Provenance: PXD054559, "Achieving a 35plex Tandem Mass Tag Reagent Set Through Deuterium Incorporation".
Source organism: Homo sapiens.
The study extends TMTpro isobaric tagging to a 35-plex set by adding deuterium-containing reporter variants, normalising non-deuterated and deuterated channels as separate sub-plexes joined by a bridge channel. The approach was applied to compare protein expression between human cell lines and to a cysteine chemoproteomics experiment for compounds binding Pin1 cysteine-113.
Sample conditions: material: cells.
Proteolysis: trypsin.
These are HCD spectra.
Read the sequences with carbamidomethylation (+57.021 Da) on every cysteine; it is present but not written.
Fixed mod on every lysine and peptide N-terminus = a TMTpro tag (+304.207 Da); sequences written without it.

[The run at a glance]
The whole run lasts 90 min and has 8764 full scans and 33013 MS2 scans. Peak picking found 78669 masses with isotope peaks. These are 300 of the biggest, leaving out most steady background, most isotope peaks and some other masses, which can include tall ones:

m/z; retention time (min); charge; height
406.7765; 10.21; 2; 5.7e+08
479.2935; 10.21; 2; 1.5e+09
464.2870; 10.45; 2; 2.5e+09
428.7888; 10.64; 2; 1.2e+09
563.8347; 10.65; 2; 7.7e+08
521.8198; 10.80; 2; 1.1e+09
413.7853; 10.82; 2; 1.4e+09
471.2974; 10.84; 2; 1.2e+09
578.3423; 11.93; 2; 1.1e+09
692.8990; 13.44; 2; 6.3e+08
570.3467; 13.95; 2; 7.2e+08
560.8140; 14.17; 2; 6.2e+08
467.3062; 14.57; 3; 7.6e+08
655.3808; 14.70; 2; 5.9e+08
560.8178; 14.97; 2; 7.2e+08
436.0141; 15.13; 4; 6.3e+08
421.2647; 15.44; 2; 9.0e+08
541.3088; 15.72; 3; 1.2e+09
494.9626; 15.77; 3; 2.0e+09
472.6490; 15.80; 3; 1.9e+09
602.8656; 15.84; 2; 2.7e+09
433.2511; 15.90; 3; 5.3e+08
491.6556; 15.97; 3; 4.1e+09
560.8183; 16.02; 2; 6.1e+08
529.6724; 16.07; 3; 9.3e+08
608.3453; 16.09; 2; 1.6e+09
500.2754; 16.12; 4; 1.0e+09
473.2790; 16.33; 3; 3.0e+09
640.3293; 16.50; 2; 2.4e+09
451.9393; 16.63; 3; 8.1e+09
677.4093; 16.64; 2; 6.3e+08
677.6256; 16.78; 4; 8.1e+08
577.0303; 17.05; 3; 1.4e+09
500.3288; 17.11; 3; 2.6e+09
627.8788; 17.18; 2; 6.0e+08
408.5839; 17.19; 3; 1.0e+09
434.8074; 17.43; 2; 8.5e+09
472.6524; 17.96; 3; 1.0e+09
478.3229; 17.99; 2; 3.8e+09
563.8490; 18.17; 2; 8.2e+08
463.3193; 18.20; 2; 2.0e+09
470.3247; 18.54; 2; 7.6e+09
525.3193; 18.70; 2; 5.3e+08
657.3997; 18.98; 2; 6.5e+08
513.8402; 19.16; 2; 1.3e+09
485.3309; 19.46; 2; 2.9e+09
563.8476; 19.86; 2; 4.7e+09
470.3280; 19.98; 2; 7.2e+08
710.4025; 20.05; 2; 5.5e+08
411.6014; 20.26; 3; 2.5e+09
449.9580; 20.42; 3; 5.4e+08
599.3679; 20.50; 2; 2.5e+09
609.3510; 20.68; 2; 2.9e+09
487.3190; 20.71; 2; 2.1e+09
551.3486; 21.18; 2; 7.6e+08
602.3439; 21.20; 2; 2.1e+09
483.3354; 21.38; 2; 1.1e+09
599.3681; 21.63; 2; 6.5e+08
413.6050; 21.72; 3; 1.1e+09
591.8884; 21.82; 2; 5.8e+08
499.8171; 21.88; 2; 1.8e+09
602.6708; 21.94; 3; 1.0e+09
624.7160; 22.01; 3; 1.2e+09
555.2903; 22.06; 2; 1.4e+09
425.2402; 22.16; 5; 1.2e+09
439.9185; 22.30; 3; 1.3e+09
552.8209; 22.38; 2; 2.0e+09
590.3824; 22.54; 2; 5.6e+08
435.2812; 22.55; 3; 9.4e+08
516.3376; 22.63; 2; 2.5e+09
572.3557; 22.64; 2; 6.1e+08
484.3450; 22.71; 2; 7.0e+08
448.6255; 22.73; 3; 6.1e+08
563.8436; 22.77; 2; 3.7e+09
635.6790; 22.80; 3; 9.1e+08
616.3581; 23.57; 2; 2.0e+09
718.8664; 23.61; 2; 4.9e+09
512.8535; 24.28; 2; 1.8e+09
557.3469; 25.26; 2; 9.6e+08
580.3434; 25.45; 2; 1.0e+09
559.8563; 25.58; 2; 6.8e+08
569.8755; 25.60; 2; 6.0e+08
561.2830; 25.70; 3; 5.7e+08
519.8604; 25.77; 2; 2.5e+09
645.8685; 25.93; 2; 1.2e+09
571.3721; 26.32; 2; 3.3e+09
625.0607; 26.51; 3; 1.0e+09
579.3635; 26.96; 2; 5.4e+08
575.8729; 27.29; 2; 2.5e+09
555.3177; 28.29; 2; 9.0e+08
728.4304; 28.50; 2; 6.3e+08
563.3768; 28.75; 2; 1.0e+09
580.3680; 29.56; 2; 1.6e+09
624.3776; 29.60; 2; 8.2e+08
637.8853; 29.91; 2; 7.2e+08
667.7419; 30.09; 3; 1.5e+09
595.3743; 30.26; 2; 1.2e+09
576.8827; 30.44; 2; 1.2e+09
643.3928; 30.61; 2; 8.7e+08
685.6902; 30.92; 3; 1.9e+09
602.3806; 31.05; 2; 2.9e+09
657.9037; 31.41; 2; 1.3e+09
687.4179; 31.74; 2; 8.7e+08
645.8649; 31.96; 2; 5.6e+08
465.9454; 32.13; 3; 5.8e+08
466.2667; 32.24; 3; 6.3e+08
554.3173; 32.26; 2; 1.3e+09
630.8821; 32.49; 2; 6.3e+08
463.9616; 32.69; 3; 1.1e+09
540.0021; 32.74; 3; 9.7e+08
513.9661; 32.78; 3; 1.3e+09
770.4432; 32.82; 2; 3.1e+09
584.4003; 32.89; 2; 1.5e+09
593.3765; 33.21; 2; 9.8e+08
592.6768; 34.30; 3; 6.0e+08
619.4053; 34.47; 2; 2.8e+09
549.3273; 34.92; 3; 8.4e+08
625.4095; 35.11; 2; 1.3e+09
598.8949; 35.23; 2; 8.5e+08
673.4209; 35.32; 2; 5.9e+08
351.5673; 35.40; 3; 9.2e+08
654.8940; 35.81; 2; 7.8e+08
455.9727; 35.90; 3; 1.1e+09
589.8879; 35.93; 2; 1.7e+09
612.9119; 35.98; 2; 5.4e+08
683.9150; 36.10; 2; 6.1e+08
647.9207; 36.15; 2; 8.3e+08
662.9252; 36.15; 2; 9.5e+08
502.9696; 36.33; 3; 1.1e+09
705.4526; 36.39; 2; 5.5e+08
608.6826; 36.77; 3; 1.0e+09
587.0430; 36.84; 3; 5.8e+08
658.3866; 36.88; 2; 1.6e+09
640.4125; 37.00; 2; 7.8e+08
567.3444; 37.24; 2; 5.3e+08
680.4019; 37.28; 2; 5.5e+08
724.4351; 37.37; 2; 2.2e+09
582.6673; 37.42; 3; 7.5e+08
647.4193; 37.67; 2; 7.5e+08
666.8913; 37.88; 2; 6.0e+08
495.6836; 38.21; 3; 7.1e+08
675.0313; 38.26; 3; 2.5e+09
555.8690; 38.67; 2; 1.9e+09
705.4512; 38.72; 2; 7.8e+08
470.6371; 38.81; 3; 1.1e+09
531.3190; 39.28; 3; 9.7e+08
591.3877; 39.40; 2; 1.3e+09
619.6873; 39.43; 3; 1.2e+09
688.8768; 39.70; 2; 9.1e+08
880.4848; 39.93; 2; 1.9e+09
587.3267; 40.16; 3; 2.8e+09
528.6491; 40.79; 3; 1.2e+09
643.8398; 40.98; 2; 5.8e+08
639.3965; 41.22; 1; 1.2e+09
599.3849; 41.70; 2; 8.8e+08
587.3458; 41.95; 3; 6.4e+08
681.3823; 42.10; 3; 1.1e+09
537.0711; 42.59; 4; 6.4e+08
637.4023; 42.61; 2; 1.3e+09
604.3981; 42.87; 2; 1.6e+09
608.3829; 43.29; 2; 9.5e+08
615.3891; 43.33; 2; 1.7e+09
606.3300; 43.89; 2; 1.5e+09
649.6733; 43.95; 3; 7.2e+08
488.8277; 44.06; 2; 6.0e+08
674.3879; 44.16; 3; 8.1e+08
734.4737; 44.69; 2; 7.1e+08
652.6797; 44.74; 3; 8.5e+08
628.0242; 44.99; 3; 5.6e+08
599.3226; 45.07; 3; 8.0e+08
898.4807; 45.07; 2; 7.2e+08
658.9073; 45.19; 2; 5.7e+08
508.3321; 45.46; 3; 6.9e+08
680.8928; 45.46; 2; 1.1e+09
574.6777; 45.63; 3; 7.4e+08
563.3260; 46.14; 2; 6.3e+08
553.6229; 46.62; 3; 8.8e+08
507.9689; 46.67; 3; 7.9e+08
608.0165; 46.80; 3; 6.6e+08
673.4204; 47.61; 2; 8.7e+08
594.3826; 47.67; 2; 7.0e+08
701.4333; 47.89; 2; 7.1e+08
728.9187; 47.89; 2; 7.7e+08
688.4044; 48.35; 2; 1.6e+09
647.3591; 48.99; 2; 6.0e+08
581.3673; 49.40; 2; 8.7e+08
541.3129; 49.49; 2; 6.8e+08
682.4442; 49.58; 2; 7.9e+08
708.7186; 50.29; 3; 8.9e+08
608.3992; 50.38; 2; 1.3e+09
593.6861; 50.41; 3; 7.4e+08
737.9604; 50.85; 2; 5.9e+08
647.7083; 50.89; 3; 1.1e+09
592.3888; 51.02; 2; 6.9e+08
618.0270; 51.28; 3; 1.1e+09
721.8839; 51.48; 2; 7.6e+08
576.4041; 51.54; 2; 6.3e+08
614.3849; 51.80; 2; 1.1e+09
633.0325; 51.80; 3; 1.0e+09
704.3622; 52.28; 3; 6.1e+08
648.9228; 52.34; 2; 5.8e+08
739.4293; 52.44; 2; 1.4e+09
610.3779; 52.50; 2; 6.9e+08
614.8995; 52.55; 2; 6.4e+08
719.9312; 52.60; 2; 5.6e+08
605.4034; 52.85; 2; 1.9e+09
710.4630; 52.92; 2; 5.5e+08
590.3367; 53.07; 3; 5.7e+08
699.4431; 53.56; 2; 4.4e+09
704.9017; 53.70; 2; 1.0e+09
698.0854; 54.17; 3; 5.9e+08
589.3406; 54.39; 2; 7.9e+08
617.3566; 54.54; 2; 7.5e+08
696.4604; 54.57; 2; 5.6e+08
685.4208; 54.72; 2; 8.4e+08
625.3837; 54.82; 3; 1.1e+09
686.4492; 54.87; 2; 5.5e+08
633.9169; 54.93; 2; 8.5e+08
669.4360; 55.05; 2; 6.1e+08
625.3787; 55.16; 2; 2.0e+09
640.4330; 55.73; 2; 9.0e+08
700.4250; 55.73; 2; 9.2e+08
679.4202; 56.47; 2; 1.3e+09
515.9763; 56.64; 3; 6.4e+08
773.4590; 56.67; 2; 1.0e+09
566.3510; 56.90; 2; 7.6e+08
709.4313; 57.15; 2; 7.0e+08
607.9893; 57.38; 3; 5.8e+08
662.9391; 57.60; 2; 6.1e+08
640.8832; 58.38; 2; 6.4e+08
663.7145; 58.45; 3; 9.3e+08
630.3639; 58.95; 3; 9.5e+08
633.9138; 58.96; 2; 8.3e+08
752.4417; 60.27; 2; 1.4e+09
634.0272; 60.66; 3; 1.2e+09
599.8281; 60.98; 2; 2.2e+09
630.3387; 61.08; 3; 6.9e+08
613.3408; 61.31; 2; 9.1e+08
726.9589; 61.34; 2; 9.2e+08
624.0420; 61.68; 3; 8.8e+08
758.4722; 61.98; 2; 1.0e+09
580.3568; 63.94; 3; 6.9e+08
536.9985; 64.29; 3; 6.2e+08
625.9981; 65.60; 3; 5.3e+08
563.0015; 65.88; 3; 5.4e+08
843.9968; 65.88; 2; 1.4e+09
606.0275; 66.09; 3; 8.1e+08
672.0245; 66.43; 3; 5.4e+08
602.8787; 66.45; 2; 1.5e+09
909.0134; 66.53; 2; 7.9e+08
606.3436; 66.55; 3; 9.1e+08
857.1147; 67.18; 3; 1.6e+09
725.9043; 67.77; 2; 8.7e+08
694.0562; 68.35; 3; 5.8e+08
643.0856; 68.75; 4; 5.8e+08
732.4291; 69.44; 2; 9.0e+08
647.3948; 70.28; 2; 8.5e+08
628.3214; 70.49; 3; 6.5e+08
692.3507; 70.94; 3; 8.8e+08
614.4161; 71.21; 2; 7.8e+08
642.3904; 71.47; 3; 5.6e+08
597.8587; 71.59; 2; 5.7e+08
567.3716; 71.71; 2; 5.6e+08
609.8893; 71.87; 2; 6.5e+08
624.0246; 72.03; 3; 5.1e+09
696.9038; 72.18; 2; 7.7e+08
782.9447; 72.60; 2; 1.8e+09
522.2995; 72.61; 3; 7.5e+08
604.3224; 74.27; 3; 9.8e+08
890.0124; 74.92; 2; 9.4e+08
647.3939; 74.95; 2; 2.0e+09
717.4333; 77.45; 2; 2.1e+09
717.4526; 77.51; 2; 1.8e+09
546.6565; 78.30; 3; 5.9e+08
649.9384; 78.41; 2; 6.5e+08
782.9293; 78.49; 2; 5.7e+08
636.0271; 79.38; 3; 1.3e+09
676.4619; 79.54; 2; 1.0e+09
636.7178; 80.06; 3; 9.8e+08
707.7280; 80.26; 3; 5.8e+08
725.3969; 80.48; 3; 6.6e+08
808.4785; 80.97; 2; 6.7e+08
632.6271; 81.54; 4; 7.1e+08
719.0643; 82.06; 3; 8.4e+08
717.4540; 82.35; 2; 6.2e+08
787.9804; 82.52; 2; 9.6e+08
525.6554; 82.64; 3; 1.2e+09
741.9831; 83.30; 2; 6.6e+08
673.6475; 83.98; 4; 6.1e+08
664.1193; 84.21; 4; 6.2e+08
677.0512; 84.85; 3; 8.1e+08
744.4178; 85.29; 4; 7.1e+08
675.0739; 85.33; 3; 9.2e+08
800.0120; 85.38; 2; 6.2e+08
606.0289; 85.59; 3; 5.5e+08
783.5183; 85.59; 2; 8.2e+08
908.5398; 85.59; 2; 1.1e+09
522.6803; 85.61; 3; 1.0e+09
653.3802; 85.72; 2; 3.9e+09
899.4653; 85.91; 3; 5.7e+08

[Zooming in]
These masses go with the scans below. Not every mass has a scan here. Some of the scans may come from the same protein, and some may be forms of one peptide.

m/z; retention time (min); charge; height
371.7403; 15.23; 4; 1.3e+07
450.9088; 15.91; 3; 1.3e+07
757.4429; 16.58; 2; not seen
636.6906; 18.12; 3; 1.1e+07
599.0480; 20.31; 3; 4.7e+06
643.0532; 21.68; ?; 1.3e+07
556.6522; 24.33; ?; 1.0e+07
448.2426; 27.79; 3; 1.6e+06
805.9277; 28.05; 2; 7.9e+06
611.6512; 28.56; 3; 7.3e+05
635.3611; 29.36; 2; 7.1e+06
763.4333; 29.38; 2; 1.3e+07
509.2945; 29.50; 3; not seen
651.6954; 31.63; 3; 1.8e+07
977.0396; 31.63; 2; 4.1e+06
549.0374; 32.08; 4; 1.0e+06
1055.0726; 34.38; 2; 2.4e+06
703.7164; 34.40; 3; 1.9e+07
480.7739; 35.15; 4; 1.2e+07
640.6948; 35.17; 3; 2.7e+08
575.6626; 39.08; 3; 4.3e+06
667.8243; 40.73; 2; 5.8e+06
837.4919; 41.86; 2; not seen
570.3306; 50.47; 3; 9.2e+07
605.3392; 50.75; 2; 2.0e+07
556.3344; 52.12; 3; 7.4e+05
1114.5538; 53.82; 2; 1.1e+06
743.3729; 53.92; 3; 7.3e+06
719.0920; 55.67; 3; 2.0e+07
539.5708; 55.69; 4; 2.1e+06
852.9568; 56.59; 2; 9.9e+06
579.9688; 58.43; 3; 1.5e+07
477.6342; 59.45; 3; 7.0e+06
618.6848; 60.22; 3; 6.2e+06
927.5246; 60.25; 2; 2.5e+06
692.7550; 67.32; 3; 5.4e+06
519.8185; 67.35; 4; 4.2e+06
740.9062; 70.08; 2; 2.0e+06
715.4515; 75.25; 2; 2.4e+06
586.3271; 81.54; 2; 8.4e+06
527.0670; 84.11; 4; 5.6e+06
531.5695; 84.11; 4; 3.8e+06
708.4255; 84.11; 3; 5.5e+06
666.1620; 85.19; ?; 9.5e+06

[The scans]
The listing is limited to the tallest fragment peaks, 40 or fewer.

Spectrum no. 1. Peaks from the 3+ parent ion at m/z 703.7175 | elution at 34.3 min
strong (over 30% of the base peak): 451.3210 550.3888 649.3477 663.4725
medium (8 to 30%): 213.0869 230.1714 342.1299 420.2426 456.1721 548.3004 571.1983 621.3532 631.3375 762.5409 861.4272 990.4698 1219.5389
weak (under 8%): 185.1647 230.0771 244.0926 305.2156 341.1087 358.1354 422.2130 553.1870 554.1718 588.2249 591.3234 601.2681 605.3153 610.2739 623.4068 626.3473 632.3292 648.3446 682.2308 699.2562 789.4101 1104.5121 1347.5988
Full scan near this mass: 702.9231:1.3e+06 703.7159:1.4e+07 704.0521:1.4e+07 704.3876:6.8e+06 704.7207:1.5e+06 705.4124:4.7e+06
Identified fragments:
  213.09 internal-PD
  230.08 internal-ND
  244.09 internal-EN
  305.22 cleaved tag
  342.13 internal-PDE
  358.14 internal-NDQ
  420.24 b1
  451.32 y1
  456.17 internal-PDEN
  548.30 b2
  550.39 y2
  571.20 internal-PDEND
  621.35 a3
  631.34 b3-H2O
  649.35 b3
  663.47 y3
  699.26 internal-PDENDQ
  762.54 y4
  861.43 b5
  990.47 b6
  1104.51 b7
  1219.54 b8
  1347.60 b9
Suggested sequence: DQTPDENDQVIVK (secure)
From: Insulin-like growth factor 2 mRNA-binding protein 1 (IGF2BP1, Q9NZI8)

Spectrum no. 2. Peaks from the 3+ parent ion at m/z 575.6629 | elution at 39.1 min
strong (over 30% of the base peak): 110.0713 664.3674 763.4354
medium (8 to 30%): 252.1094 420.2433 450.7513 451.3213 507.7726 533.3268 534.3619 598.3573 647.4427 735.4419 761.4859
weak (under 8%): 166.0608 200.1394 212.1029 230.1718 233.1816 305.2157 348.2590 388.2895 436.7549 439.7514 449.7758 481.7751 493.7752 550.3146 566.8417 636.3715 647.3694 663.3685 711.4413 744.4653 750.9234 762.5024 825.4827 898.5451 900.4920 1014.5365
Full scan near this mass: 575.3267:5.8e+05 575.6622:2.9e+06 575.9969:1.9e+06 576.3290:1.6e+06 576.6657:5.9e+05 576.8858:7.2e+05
Identified fragments:
  110.07 immonium H
  252.11 internal-HN
  305.22 cleaved tag
  420.24 b1
  449.78 y5-CH4SO^2
  450.75 b5^2
  451.32 y1
  481.78 y5^2
  507.77 b6^2
  533.33 b2
  534.36 y2-CH4SO
  598.36 y2
  636.37 a3
  647.44 y3-CH4SO
  664.37 b3
  711.44 y3
  735.44 a4
  761.49 y4-CH4SO
  763.44 b4
  825.48 y4
  898.55 y5-CH4SO
  900.49 b5
  1014.54 b6
Suggested sequence: DLMVHNIM(+15.99)K (secure)
From: Nucleolar protein 9 (NOP9, Q86U38)

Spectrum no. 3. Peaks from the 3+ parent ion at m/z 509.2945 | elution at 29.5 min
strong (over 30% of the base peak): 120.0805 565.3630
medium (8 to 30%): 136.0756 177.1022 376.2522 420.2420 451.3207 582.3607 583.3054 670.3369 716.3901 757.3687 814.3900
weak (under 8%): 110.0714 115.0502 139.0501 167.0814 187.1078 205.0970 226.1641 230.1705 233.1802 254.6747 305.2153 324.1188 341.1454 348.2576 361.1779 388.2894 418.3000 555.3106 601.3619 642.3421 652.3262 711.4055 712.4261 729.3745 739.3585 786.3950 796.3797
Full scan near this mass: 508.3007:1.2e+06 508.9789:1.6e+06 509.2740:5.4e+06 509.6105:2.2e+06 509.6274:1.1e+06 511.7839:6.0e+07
Identified fragments:
  226.16 y1^2
  305.22 cleaved tag
  341.15 internal-PQD
  348.26 a1
  376.25 b1
  451.32 y1
  582.36 y2
  601.36 b3
  711.41 y3
  716.39 b4
Suggested sequence: APQDVEMK (probable)
From: 26S proteasome non-ATPase regulatory subunit 3 (PSMD3, O43242) (or a close relative)

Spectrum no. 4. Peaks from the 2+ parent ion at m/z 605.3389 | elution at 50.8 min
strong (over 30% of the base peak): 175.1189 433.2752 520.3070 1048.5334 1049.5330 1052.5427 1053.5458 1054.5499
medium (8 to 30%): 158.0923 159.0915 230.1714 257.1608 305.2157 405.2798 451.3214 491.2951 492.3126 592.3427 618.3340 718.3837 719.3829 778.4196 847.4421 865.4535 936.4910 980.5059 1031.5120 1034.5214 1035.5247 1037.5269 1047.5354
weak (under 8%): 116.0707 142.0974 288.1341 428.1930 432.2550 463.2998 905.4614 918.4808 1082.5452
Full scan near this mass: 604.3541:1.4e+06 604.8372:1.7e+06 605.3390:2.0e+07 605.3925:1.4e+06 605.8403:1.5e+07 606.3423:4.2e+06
Identified fragments:
  158.09 y1-NH3
  159.09 immonium W
  175.12 y1
  257.16 y2-NH3
  305.22 cleaved tag
  432.26 y4
  463.30 a1
  491.30 b1
  592.34 b2
  618.33 y5
  719.38 y6
  778.42 b3
  847.44 b4-H2O
  865.45 b4
  918.48 b5-H2O
  936.49 b5
Suggested sequence: WTWSAVR (secure)
From: Transforming acidic coiled-coil-containing protein 1 (TACC1, O75410)

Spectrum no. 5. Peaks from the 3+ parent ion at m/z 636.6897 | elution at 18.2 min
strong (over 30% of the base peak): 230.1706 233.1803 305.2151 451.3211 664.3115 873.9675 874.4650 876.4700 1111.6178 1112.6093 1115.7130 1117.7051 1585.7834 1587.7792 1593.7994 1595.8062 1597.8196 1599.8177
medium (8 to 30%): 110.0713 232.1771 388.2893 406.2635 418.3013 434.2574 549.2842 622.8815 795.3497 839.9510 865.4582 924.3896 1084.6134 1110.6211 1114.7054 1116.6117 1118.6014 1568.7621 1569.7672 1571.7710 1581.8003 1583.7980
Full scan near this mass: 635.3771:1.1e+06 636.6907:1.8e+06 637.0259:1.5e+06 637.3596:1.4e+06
Identified fragments:
  305.22 cleaved tag
  406.26 a1
  434.26 b1
  451.32 y1
  549.28 b2
  622.88 y5^2
  664.31 b3
  795.35 b4
  924.39 b5
Suggested sequence: EDDMETKK (secure)
From: Protein phosphatase methylesterase 1 (PPME1, Q9Y570)

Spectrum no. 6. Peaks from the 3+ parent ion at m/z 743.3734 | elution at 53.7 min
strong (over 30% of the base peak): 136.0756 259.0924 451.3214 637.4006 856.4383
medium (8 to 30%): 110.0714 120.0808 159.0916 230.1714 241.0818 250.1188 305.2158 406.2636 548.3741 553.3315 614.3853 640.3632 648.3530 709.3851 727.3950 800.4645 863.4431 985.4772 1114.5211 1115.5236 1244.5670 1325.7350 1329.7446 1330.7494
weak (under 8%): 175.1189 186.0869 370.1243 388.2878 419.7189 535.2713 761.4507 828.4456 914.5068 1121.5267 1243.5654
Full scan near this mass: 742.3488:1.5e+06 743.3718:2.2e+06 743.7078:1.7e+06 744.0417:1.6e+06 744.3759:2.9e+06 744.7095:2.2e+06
Identified fragments:
  120.08 immonium F
  136.08 immonium Y
  159.09 immonium W
  186.09 internal-AN
  241.08 internal-EE-H2O
  259.09 internal-EE
  305.22 cleaved tag
  406.26 b1
  451.32 y1
  553.33 b2
  637.40 y2
  640.36 b3
  709.39 b4-H2O
  727.40 b4
  800.46 y3
  828.45 a5
  856.44 b5
  914.51 y4
  985.48 b6
  1114.52 b7
  1115.52 b7+i
  1243.57 b8
  1244.57 b8+i
Suggested sequence: TFSSEEEEANYWK (secure)
From: Nuclear distribution protein nudE homolog 1 (NDE1, Q9NXR1)

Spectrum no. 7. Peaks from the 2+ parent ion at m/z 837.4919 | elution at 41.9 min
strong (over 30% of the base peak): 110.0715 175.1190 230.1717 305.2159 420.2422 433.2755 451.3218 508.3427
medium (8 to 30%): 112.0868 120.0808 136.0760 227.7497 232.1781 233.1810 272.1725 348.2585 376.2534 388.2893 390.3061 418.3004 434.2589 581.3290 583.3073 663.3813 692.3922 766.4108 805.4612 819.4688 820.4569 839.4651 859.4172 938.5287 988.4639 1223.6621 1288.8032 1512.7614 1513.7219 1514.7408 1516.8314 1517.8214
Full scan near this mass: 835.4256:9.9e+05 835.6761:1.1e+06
Identified fragments:
  120.08 immonium F
  305.22 cleaved tag
  433.28 b1
  451.32 y1
  692.39 b4
  839.47 b5
  938.53 b6
  1223.66 b9
Suggested sequence: QTSAFVEGVK (secure)
From: tRNA pseudouridine(38/39) synthase (PUS3, Q9BZE2)

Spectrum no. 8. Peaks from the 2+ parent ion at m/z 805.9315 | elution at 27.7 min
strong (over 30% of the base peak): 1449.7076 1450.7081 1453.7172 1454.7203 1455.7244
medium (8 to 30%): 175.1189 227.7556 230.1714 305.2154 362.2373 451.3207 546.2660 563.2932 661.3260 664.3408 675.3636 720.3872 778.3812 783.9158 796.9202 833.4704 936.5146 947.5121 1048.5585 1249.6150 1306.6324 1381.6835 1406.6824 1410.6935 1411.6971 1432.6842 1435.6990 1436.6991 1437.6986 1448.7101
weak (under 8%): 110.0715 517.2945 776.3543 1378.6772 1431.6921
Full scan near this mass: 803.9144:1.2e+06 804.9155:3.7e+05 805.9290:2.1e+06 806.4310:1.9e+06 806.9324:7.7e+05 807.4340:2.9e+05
Identified fragments:
  175.12 y1
  305.22 cleaved tag
  362.24 b1
  546.27 y5-NH3
  563.29 y5
  664.34 y6
  720.39 b5
  778.38 y7
  796.92 precursor-H2O^2
  833.47 b6
  947.51 b7
  1048.56 b8
  1249.62 y12
Suggested sequence: GPSSSLNTPGSFR (secure)
From: Nuclear distribution protein nudE homolog 1 (NDE1, Q9NXR1)

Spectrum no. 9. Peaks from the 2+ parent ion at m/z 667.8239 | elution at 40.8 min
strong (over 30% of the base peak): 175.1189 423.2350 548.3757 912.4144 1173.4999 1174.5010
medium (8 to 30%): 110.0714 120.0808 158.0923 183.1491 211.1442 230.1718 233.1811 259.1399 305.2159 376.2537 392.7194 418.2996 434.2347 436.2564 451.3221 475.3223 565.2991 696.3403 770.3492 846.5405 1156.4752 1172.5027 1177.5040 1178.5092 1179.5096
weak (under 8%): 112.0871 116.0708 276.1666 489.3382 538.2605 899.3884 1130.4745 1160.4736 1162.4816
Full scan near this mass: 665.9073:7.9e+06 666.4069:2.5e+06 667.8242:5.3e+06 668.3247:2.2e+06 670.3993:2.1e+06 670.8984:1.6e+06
Identified fragments:
  112.09 immonium R-NH3
  120.08 immonium F
  158.09 y1-NH3
  175.12 y1
  259.14 y2-NH3
  276.17 y2
  305.22 cleaved tag
  423.24 y3
  436.26 b1
  538.26 y4
  565.30 b2
  696.34 b3
  770.35 y6
  899.39 y7
  912.41 b5
Suggested sequence: MEMTDFTR (secure)
From: Catenin alpha-1 (CTNNA1, P35221) (or a close relative)

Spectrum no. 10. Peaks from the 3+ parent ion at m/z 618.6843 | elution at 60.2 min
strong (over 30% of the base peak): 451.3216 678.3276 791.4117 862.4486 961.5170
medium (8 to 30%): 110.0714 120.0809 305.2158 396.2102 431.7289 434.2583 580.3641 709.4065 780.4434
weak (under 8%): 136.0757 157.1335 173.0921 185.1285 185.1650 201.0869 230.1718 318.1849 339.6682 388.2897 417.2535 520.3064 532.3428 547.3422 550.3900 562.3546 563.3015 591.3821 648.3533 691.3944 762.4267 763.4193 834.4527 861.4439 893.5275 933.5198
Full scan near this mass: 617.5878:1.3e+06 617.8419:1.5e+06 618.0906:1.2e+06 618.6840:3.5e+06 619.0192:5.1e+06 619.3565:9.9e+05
Identified fragments:
  157.13 internal-IA-CO
  173.09 internal-AE-CO
  185.13 internal-IA
  201.09 internal-AE
  305.22 cleaved tag
  434.26 b1
  451.32 y1
  562.35 y2-H2O
  563.30 b2
  580.36 y2
  678.33 b3
  691.39 y3-H2O
  709.41 y3
  762.43 y4-H2O
  763.42 y4-NH3
  780.44 y4
  791.41 b4
  834.45 a5
  862.45 b5
  893.53 y5
  933.52 a6
  961.52 b6
Suggested sequence: EEDIAVLAEEK (secure)
From: WD repeat-containing protein 48 (WDR48, Q8TAF3)

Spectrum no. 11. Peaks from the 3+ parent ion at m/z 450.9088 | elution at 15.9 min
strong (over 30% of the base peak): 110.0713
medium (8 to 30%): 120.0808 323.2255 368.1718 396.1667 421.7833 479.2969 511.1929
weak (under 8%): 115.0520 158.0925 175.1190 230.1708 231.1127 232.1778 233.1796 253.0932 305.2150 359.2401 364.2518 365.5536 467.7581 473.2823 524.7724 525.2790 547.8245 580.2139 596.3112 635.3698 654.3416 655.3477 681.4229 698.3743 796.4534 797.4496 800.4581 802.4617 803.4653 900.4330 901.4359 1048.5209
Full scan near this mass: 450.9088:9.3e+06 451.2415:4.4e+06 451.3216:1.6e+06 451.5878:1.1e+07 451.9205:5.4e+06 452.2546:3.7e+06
Identified fragments:
  110.07 immonium H
  120.08 immonium F
  158.09 y1-NH3
  175.12 y1
  305.22 cleaved tag
  359.24 y3
  473.28 y4
  654.34 b3
Suggested sequence: FSDSHNALR (probable)
From: Nuclear pore membrane glycoprotein 210 (NUP210, Q8TEM1)

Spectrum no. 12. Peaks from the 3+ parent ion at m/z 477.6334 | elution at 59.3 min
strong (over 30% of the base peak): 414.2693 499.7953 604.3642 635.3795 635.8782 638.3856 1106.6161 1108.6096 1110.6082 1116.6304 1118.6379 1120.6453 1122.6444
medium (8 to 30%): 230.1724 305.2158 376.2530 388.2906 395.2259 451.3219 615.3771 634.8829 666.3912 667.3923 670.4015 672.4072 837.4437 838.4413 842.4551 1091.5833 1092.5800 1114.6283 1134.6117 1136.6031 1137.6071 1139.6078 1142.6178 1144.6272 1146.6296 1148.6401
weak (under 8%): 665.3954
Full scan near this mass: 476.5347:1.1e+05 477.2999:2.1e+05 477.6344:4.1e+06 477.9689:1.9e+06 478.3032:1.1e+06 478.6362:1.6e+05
Identified fragments: none
Suggested sequence: unassigned

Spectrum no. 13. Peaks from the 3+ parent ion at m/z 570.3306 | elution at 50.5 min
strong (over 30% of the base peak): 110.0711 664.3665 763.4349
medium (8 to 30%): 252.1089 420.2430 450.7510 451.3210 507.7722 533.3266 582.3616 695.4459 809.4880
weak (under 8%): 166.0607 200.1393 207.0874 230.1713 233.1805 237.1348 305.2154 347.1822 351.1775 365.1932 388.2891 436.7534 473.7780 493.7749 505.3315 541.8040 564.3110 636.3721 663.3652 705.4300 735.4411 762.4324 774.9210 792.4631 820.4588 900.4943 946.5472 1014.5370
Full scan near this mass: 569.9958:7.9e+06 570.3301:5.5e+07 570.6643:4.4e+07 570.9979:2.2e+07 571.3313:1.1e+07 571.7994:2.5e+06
Compared with scan 2, the neutral mass is about 16.00 Da lighter. The peaks in common include scan 2's b2, b3, b4, b5, b5^2, b6, b6^2 and y1. Moved by the same mass, divided by the ion's charge: scan 2's y2 to 582.36, y3 to 695.45, y4 to 809.49, y5^2 to 473.78.
Identified fragments:
  110.07 immonium H
  237.13 internal-VH
  252.11 internal-HN
  305.22 cleaved tag
  351.18 internal-VHN
  365.19 internal-HNI
  420.24 b1
  450.75 b5^2
  451.32 y1
  473.78 y5^2
  505.33 a2
  507.77 b6^2
  533.33 b2
  564.31 b7^2
  582.36 y2
  636.37 a3
  664.37 b3
  695.45 y3
  735.44 a4
  763.43 b4
  792.46 y4-NH3
  809.49 y4
  900.49 b5
  946.55 y5
  1014.54 b6
Suggested sequence: DLMVHNIMK (secure)
From: Nucleolar protein 9 (NOP9, Q86U38)

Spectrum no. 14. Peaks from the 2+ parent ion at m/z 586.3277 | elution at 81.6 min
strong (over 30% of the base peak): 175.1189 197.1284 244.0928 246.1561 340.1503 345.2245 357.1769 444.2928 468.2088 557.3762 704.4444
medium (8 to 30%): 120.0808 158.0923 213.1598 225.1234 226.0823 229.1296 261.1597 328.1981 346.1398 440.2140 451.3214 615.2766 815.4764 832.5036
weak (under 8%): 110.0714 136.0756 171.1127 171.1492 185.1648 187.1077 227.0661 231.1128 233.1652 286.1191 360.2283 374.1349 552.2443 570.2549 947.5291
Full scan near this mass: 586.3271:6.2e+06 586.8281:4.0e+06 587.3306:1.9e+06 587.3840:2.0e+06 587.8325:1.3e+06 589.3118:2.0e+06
Identified fragments: none
Suggested sequence: none found

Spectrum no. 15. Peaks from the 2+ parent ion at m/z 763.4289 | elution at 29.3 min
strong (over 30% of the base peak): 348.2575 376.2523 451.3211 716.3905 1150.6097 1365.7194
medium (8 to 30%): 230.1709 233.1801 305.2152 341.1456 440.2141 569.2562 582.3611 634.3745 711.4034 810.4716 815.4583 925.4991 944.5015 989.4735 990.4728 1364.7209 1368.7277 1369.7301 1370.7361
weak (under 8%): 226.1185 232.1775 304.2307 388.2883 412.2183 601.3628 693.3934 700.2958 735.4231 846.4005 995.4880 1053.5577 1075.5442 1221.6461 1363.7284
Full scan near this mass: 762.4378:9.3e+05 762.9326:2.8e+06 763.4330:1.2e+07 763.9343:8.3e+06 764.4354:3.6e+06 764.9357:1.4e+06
Same neutral mass as scan 3, in a different charge state and at about the same time. The peaks in common include scan 3's b1, b3, b4, y1, y2 and y3.
Identified fragments:
  226.12 internal-PQ
  305.22 cleaved tag
  341.15 internal-PQD
  348.26 a1
  376.25 b1
  440.21 internal-PQDV
  451.32 y1
  569.26 internal-PQDVE
  582.36 y2
  601.36 b3
  693.39 y3-H2O
  700.30 internal-PQDVEM
  711.40 y3
  716.39 b4
  810.47 y4
  815.46 b5
  925.50 y5
  944.50 b6
  1053.56 y6
  1075.54 b7
  1150.61 y7
Suggested sequence: APQDVEMK (secure)
From: 26S proteasome non-ATPase regulatory subunit 3 (PSMD3, O43242) (or a close relative)

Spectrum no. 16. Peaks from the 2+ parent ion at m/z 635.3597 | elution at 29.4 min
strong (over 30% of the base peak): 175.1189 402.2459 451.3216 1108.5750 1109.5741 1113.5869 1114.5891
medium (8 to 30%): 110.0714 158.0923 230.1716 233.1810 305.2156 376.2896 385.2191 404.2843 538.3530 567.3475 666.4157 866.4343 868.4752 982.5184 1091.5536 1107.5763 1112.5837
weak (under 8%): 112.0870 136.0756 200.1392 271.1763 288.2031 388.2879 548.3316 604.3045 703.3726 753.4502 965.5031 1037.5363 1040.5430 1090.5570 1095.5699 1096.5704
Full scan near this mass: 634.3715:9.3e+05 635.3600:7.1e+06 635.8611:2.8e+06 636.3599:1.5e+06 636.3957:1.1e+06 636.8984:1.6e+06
Identified fragments:
  112.09 immonium R-NH3
  136.08 immonium Y
  158.09 y1-NH3
  175.12 y1
  271.18 y2-NH3
  288.20 y2
  305.22 cleaved tag
  376.29 a1
  385.22 y3-NH3
  402.25 y3
  404.28 b1
  567.35 b2
  604.30 y5
  666.42 b3
  703.37 y6
  753.45 b4
  866.43 y7
  868.48 b5
  982.52 b6
Suggested sequence: VYVSDNIR (secure)
From: Nuclear pore membrane glycoprotein 210 (NUP210, Q8TEM1)

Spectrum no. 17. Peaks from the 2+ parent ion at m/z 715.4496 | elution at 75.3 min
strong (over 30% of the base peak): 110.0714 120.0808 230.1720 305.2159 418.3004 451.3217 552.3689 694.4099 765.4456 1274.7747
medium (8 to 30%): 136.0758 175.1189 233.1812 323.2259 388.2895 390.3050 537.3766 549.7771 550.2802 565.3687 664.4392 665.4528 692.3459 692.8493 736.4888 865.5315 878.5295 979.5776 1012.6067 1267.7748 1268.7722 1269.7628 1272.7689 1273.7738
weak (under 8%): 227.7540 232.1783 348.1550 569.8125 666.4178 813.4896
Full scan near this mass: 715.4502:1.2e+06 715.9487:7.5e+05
Identified fragments:
  120.08 immonium F
  305.22 cleaved tag
  348.16 internal-FEA
  390.31 a1
  418.30 b1
  451.32 y1
  537.38 a2
  552.37 y2
  565.37 b2
  665.45 y3
  666.42 a3
  694.41 b3
  736.49 y4
  765.45 b4
  865.53 y5
  878.53 b5
  979.58 b6
  1012.61 y6
Suggested sequence: LFEALTK (secure)
From: tRNA pseudouridine(38/39) synthase (PUS3, Q9BZE2)

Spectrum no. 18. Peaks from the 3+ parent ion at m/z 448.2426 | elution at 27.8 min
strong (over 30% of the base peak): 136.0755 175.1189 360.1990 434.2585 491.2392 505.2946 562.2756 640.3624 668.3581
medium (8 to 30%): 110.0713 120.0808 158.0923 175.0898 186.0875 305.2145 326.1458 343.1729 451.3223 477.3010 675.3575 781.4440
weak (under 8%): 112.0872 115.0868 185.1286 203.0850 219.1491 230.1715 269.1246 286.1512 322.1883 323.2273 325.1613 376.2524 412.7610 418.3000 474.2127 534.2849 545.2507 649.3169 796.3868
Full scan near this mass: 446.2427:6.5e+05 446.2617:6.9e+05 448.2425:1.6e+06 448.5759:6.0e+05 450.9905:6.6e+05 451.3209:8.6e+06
Identified fragments:
  112.09 immonium R-NH3
  136.08 immonium Y
  158.09 y1-NH3
  175.09 internal-AM-CO
  175.12 y1
  185.13 internal-IA
  186.09 internal-GQ
  203.09 internal-AM
  286.15 y2-NH3
  305.21 cleaved tag
  343.17 y3-NH3
  360.20 y3
  434.26 b1
  474.21 y4-NH3
  477.30 a2
  491.24 y4
  505.29 b2
  545.25 y5-NH3
  562.28 y5
  640.36 a3
  668.36 b3
  675.36 y6
  781.44 b4
Suggested sequence: EAYIAMGQR (secure)
From: General transcription factor IIE subunit 1 (GTF2E1, P29083)

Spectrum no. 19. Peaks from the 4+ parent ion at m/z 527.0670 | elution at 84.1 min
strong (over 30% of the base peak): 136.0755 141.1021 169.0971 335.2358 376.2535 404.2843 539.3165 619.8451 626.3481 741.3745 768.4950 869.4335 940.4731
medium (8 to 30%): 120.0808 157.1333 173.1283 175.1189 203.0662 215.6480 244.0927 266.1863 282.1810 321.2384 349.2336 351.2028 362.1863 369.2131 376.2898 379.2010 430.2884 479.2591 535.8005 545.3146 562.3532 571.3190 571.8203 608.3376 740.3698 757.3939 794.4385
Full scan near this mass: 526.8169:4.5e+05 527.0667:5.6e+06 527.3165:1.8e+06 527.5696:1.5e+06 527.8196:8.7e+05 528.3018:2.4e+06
Identified fragments:
  175.12 y1
  215.65 y3^2
  282.18 internal-PAI
  369.21 internal-PAIS
  376.29 a1
  379.20 y6^2
  404.28 b1
  430.29 y3
  479.26 y8^2
  535.80 y9^2
  545.31 y4
  571.32 y10^2
  571.82 y10^2+i
  619.85 y11^2
  740.37 y6-NH3
  757.39 y6
  768.50 b5
  794.44 y15-NH3^2
Suggested sequence: VPT(-18.01)LAVPAISLPDDVRR (probable)
From: DNA (cytosine-5)-methyltransferase 1 (DNMT1, P26358)

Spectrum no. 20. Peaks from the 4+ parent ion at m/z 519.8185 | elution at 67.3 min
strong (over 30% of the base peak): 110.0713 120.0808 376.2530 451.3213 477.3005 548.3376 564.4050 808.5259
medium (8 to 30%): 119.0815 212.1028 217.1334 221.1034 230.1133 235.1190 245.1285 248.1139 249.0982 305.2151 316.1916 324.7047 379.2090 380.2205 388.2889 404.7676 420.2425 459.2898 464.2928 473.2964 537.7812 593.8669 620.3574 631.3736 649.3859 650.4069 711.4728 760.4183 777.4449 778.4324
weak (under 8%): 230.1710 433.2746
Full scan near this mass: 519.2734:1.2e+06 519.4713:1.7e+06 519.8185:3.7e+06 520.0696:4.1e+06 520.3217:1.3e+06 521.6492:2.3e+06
Identified fragments:
  110.07 immonium H
  120.08 immonium F
  212.10 internal-TQ-H2O
  217.13 internal-PF-CO
  230.11 internal-TQ
  235.12 internal-HP
  245.13 internal-PF
  305.22 cleaved tag
  376.25 b1
  379.21 internal-LQH
  404.77 y4^2
  451.32 y1
  459.29 b2-H2O
  473.30 y5^2
  477.30 b2
  548.34 b3
  564.41 y2
  593.87 y7^2
  631.37 b4-H2O
  649.39 b4
  650.41 y8^2
  711.47 y3
  760.42 b5-NH3
  777.44 b5
  808.53 y4
Suggested sequence: ATATQLLQHPFIK (secure)
From: Serine/threonine-protein kinase 3 (STK3, Q13188)

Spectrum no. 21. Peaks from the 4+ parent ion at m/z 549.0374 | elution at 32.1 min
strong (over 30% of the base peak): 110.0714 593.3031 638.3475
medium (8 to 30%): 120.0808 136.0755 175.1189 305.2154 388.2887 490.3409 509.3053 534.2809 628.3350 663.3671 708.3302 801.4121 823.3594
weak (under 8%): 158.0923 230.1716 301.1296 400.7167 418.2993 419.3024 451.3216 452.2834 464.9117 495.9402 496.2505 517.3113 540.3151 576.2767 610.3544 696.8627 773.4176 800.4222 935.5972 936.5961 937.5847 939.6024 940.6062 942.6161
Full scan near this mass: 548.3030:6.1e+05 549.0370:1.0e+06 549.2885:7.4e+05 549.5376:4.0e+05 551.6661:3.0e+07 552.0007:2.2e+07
Identified fragments:
  110.07 immonium H
  120.08 immonium F
  136.08 immonium Y
  158.09 y1-NH3
  175.12 y1
  301.13 internal-YH
  305.22 cleaved tag
  452.28 b1
  464.91 y9^3
  495.94 b7^3
  496.25 y4
  509.31 b2
  534.28 b8^3
  576.28 y5-NH3
  593.30 y5
  610.35 a3
  628.34 y8^2
  638.35 b3
  663.37 internal-KDD
  696.86 y9^2
  708.33 y6
  773.42 a4
  800.42 internal-HKDD
  801.41 b4
  823.36 y7
Suggested sequence: FGEYHKDDPSSFR (secure)
From: Protein transport protein Sec23A (SEC23A, Q15436)

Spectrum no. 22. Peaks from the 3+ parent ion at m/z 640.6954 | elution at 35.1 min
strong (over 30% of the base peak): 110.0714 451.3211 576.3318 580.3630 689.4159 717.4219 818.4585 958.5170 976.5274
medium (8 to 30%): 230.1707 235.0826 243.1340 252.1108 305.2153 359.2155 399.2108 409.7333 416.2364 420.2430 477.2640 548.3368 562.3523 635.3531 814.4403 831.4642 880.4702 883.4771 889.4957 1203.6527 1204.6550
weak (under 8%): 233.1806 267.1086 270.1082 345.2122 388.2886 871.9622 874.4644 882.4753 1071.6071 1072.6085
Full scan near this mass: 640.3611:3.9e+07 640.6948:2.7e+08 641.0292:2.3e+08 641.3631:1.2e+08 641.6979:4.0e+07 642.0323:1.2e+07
Identified fragments:
  110.07 immonium H
  243.13 internal-IE
  252.11 internal-NH
  267.11 internal-HE
  305.22 cleaved tag
  359.22 y3^2
  416.24 y4^2
  420.24 b1
  451.32 y1
  477.26 b2
  548.34 a3
  562.35 y2-H2O
  576.33 b3
  580.36 y2
  689.42 b4
  717.42 y3
  814.44 y4-NH3
  818.46 b5
  831.46 y4
  889.50 b6
  958.52 b7-H2O
  976.53 b7
  1071.61 b8-H2O
  1072.61 b8-H2O+i
  1203.65 b9
  1204.66 b9+i
Suggested sequence: DGVIEASINHEK (secure)
From: 26S proteasome non-ATPase regulatory subunit 3 (PSMD3, O43242)

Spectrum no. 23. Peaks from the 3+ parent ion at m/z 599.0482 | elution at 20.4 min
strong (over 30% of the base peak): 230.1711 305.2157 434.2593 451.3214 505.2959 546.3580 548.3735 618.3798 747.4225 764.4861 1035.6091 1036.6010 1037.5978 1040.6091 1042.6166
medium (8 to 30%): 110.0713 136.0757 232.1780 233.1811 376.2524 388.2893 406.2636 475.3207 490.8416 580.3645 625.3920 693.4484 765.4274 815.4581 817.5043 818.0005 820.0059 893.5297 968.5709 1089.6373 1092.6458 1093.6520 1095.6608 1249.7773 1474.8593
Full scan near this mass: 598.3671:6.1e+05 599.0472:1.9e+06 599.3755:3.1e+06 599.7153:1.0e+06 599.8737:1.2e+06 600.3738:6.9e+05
Identified fragments:
  305.22 cleaved tag
  376.25 b1
  451.32 y1
  475.32 b2
  490.84 y3^2
  546.36 b3
  548.37 y2
  625.39 y6^2
  815.46 b6
  1249.78 y6
Suggested sequence: AVAPGDKPK (secure)
From: Anion exchange protein 2 (SLC4A2, P04920)

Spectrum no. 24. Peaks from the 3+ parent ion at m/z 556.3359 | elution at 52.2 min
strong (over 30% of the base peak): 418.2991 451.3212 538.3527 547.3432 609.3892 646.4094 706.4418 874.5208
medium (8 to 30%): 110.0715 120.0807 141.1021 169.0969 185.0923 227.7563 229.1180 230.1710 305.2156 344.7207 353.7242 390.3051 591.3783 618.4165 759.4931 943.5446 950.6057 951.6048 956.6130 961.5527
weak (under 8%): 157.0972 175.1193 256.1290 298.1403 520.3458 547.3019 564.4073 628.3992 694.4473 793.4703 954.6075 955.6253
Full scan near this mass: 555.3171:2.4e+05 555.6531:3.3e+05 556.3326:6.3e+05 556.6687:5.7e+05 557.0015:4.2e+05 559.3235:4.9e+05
Identified fragments:
  141.10 internal-PA-CO
  157.10 internal-SP-CO
  169.10 internal-PA
  185.09 internal-SP
  229.12 internal-EV
  256.13 internal-SPA
  305.22 cleaved tag
  344.72 y4-H2O^2
  353.72 y4^2
  390.31 a1
  418.30 b1
  451.32 y1
  520.35 y2-H2O
  538.35 y2
  547.34 b2
  591.38 y3-H2O
  609.39 y3
  618.42 a3
  628.40 b3-H2O
  646.41 b3
  706.44 y4
  759.49 b4
  793.47 y5
  874.52 b5
  943.54 b6-H2O
  961.55 b6
Suggested sequence: IEVLDSPASK (secure)
From: NOP protein chaperone 1 (NOPCHAP1, Q8N5I9)

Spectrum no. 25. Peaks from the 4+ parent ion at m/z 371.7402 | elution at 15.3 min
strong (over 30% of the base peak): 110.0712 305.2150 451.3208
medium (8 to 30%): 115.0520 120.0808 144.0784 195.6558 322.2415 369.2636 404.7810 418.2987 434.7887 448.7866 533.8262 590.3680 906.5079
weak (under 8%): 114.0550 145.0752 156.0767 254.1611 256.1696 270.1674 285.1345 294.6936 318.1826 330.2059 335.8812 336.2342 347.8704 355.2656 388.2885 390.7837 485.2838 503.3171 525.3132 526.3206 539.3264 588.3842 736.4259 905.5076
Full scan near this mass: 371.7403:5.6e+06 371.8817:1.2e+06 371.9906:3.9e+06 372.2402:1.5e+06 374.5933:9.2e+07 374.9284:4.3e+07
Identified fragments:
  110.07 immonium H
  254.16 internal-PR
  294.69 y2^2
  305.22 cleaved tag
  336.23 b3^2
  418.30 b1
  448.79 b5^2
  451.32 y1
  525.31 y6-NH3^2
  533.83 y6^2
  588.38 y2
Suggested sequence: IPRPQHK (probable)
From: Protein unc-93 homolog B1 (UNC93B1, Q9H1C4)

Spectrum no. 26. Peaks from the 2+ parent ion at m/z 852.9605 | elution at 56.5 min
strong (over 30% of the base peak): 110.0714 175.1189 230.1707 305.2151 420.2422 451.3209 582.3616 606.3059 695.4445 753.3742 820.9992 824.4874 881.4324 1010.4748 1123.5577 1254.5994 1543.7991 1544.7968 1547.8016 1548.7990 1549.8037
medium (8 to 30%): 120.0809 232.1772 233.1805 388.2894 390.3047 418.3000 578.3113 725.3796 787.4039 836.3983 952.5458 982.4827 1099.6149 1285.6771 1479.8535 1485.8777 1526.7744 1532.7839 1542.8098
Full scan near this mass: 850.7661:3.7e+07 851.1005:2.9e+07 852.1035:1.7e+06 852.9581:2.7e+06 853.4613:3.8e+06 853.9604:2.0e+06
Identified fragments:
  120.08 immonium F
  305.22 cleaved tag
  420.24 b1
  451.32 y1
  578.31 a3
  582.36 y2
  606.31 b3
  695.44 y3
  725.38 a4
  753.37 b4
  824.49 y4
  881.43 b5
  952.55 y5
  982.48 a6
  1010.47 b6
  1099.61 y6
  1123.56 b7
  1254.60 b8
  1285.68 y8
Suggested sequence: DGEFQELMK (secure)
From: Mediator of RNA polymerase II transcription subunit 4 (MED4, Q9NPJ6)

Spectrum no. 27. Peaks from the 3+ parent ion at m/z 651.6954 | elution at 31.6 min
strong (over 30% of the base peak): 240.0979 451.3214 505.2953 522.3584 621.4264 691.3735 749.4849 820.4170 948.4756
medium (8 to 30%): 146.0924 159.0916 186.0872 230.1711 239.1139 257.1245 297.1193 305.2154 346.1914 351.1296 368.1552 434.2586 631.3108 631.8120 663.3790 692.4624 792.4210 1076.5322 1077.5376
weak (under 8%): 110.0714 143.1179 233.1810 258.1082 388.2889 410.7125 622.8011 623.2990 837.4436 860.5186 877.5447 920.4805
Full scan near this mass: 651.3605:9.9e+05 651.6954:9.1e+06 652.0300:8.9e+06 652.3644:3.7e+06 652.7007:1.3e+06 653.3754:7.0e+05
Identified fragments:
  159.09 immonium W
  186.09 internal-QG
  240.10 internal-EQ-H2O
  257.12 internal-QQ
  258.11 internal-EQ
  305.22 cleaved tag
  434.26 b1
  451.32 y1
  505.30 b2
  522.36 y2
  621.43 y3
  663.38 a3
  691.37 b3
  692.46 y4
  749.48 y5
  792.42 a4
  820.42 b4
  860.52 y6-NH3
  877.54 y6
  920.48 a5
  948.48 b5
  1076.53 b6
Suggested sequence: EAWEQQQGAVAK (secure)
From: Nucleolar protein 9 (NOP9, Q86U38)

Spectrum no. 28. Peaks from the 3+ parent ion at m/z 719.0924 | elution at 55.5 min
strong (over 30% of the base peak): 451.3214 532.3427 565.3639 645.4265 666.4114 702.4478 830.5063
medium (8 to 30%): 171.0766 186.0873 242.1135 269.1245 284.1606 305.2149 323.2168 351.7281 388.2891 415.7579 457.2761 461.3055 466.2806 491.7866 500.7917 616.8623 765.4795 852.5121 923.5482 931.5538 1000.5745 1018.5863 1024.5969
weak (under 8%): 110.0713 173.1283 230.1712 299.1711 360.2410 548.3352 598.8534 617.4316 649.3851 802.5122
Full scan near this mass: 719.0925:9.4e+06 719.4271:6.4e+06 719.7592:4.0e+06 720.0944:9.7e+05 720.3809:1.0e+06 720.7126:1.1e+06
Identified fragments:
  186.09 internal-GQ
  299.17 internal-IGQ
  305.21 cleaved tag
  451.32 y1
  461.31 b2
  532.34 b3
  548.34 y2-NH3
  565.36 y2
  617.43 a4
  645.43 b4
  649.39 y3-NH3
  666.41 y3
  702.45 b5
  765.48 y4
  802.51 a6
  830.51 b6
  852.51 y5
  923.55 y6
  931.55 b7
  1000.57 b8-H2O
  1018.59 b8
  1024.60 y7
Suggested sequence: GVAIGQTSLTASVTNK (secure)
From: Nuclear pore membrane glycoprotein 210 (NUP210, Q8TEM1)

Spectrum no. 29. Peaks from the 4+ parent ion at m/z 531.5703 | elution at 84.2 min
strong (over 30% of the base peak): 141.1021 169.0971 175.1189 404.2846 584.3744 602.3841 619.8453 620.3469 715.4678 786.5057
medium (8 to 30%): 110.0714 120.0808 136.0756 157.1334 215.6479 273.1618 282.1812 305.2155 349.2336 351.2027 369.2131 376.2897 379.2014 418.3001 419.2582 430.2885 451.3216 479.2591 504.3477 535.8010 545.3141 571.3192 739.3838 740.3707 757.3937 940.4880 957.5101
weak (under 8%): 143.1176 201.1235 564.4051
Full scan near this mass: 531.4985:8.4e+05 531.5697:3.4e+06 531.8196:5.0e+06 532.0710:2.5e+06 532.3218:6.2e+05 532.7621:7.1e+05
Against scan 19, the neutral mass is about 18.01 Da heavier. Shared peaks include that scan's y3^2, y4, y6, y6^2, y8^2, y9^2, y10^2 and y11^2. Shifted by that mass: that scan's b5 to 786.51.
Identified fragments:
  141.10 internal-PA-CO
  169.10 internal-PA
  175.12 y1
  201.12 internal-IS
  215.65 y3^2
  273.16 y4^2
  282.18 internal-PAI
  305.22 cleaved tag
  369.21 internal-PAIS
  376.29 a1
  379.20 y6^2
  404.28 b1
  430.29 y3
  479.26 y8^2
  535.80 y9^2
  545.31 y4
  571.32 y10^2
  584.37 b3-H2O
  602.38 b3
  619.85 y11^2
  620.35 y11^2+i
  715.47 b4
  739.38 y6-H2O
  740.37 y6-NH3
  757.39 y6
  786.51 b5
  940.49 y8-NH3
  957.51 y8
Suggested sequence: VPTLAVPAISLPDDVRR (secure)
From: DNA (cytosine-5)-methyltransferase 1 (DNMT1, P26358)

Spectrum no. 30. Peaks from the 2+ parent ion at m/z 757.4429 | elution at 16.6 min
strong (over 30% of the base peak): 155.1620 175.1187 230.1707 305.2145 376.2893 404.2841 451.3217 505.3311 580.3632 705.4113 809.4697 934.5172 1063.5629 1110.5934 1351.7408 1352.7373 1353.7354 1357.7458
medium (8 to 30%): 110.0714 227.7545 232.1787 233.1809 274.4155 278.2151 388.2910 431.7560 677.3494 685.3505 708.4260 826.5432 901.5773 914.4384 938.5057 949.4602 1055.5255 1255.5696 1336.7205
Identified fragments:
  305.21 cleaved tag
  376.29 a1
  404.28 b1
  451.32 y1
  505.33 b2
  580.36 y2
  705.41 b4
  708.43 y3
  809.47 y4
  934.52 b6
  938.51 y5
  1063.56 b7
  1110.59 y7
Suggested sequence: VTAETQEK (secure)
From: Golgin subfamily A member 1 (GOLGA1, Q92805)

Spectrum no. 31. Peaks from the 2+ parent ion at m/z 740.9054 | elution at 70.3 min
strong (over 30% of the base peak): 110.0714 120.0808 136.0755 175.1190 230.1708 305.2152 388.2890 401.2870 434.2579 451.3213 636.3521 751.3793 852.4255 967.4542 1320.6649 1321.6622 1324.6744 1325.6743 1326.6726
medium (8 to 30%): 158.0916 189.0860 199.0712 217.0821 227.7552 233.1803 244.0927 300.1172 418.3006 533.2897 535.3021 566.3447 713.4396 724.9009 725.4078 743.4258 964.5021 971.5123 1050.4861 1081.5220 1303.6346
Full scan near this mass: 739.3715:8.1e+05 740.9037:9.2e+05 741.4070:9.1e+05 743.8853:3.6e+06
Identified fragments:
  158.09 y1-NH3
  175.12 y1
  305.22 cleaved tag
  401.29 y3
Suggested sequence: AEMELSDLIR (uncertain) or LM(+15.99)EGELEALR (outside chance)
The evidence is split between these peptides.
From: Polycystin-2 (PKD2, Q13563), if the peptide is right

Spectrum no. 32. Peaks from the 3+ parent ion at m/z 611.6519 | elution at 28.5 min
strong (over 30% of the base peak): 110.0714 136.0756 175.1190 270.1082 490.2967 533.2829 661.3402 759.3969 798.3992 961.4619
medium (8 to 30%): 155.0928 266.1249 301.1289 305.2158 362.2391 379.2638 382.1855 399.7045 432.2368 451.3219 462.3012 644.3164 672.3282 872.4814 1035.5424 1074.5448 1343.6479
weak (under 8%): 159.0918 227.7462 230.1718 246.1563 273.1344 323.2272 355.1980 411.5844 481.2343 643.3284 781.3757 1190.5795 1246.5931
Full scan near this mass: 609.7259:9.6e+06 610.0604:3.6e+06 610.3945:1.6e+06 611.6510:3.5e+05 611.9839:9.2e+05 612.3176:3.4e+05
Identified fragments:
  110.07 immonium H
  136.08 immonium Y
  159.09 immonium W
  175.12 y1
  246.16 y2
  266.12 internal-HQ
  270.11 internal-PGD
  273.13 internal-YH-CO
  301.13 internal-YH
  305.22 cleaved tag
  362.24 b1
  399.70 y6^2
  432.24 y3
  462.30 a2
  481.23 y7^2
  490.30 b2
  533.28 y4
  643.33 y5-H2O
  644.32 y5-NH3
  661.34 y5
  672.33 y11^2
  759.40 b5
  781.38 y6-NH3
  798.40 y6
  872.48 b6
  961.46 y7
  1035.54 b7
  1074.54 y8
  1246.59 y10
  1343.65 y11
Suggested sequence: GQPGDIYHQTWAR (secure)
From: Lysosomal acid glucosylceramidase (GBA1, P04062)

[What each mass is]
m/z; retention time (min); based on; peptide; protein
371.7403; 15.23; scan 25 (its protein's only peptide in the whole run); IPRPQHK; UNC93B1 (rests on one peptide)
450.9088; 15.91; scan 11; FSDSHNALR; NUP210
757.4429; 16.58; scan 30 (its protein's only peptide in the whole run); VTAETQEK; GOLGA1 (rests on one peptide)
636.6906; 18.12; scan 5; EDDMETKK; PPME1
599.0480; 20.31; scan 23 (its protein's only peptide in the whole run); AVAPGDKPK; SLC4A2 (rests on one peptide)
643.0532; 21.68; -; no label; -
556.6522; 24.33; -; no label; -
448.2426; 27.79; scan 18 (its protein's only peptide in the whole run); EAYIAMGQR; GTF2E1 (rests on one peptide)
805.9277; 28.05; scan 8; GPSSSLNTPGSFR; NDE1
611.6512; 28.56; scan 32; GQPGDIYHQTWAR; GBA1
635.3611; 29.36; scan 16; VYVSDNIR; NUP210
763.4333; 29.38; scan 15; APQDVEMK; PSMD3 (or a close relative)
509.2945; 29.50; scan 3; APQDVEMK; PSMD3 (or a close relative)
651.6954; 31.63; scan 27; EAWEQQQGAVAK; NOP9
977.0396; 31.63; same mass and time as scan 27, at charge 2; EAWEQQQGAVAK; NOP9
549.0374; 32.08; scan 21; FGEYHKDDPSSFR; SEC23A
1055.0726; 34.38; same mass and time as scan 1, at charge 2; DQTPDENDQVIVK; IGF2BP1
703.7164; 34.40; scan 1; DQTPDENDQVIVK; IGF2BP1
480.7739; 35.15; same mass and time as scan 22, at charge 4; DGVIEASINHEK; PSMD3
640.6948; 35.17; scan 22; DGVIEASINHEK; PSMD3
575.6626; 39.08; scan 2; DLMVHNIM(+15.99)K; NOP9
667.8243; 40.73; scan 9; MEMTDFTR; CTNNA1 (or a close relative)
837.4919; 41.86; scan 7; QTSAFVEGVK; PUS3
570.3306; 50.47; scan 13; DLMVHNIMK; NOP9
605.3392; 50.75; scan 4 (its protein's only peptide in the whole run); WTWSAVR; TACC1 (rests on one peptide)
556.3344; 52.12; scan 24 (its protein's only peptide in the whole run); IEVLDSPASK; NOPCHAP1 (rests on one peptide)
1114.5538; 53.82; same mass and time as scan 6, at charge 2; TFSSEEEEANYWK; NDE1
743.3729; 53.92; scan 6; TFSSEEEEANYWK; NDE1
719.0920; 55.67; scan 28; GVAIGQTSLTASVTNK; NUP210
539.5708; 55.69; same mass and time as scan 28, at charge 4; GVAIGQTSLTASVTNK; NUP210
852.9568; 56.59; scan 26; DGEFQELMK; MED4
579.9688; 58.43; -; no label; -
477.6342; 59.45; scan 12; no label; -
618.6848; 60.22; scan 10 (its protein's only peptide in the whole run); EEDIAVLAEEK; WDR48 (rests on one peptide)
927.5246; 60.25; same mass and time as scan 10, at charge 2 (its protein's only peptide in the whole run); EEDIAVLAEEK; WDR48 (rests on one peptide)
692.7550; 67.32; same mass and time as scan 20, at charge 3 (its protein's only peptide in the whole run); ATATQLLQHPFIK; STK3 (rests on one peptide)
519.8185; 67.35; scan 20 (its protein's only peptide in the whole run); ATATQLLQHPFIK; STK3 (rests on one peptide)
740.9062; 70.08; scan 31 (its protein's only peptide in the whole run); AEMELSDLIR (only a guess); PKD2, if the peptide is right (rests on one peptide)
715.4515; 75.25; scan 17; LFEALTK; PUS3
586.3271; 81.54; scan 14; no label; -
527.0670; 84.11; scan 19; VPT(-18.01)LAVPAISLPDDVRR; DNMT1
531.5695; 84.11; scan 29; VPTLAVPAISLPDDVRR; DNMT1
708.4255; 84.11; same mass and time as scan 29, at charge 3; VPTLAVPAISLPDDVRR; DNMT1
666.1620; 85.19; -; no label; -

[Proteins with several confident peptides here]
- Scans 2, 13 and 27: 2 peptides of Nucleolar protein 9 (NOP9, Q86U38). These scans cover residues 83-91 and 614-625 of its 636 residues.
- Scans 3, 15 and 22: 2 peptides of 26S proteasome non-ATPase regulatory subunit 3 (PSMD3, O43242). These scans cover residues 31-38 and 444-455 of its 534 residues. 1 of the peptides could also come from a close relative.
- Scans 6 and 8: 2 peptides of Nuclear distribution protein nudE homolog 1 (NDE1, Q9NXR1). These scans cover residues 7-19 and 221-233 of its 335 residues.
- Scans 7 and 17: 2 peptides of tRNA pseudouridine(38/39) synthase (PUS3, Q9BZE2). These scans cover residues 93-99 and 398-407 of its 481 residues.
- Scans 11, 16 and 28: 3 peptides of Nuclear pore membrane glycoprotein 210 (NUP210, Q8TEM1). These scans cover residues 170-178, 380-387 and 1048-1063 of its 1887 residues.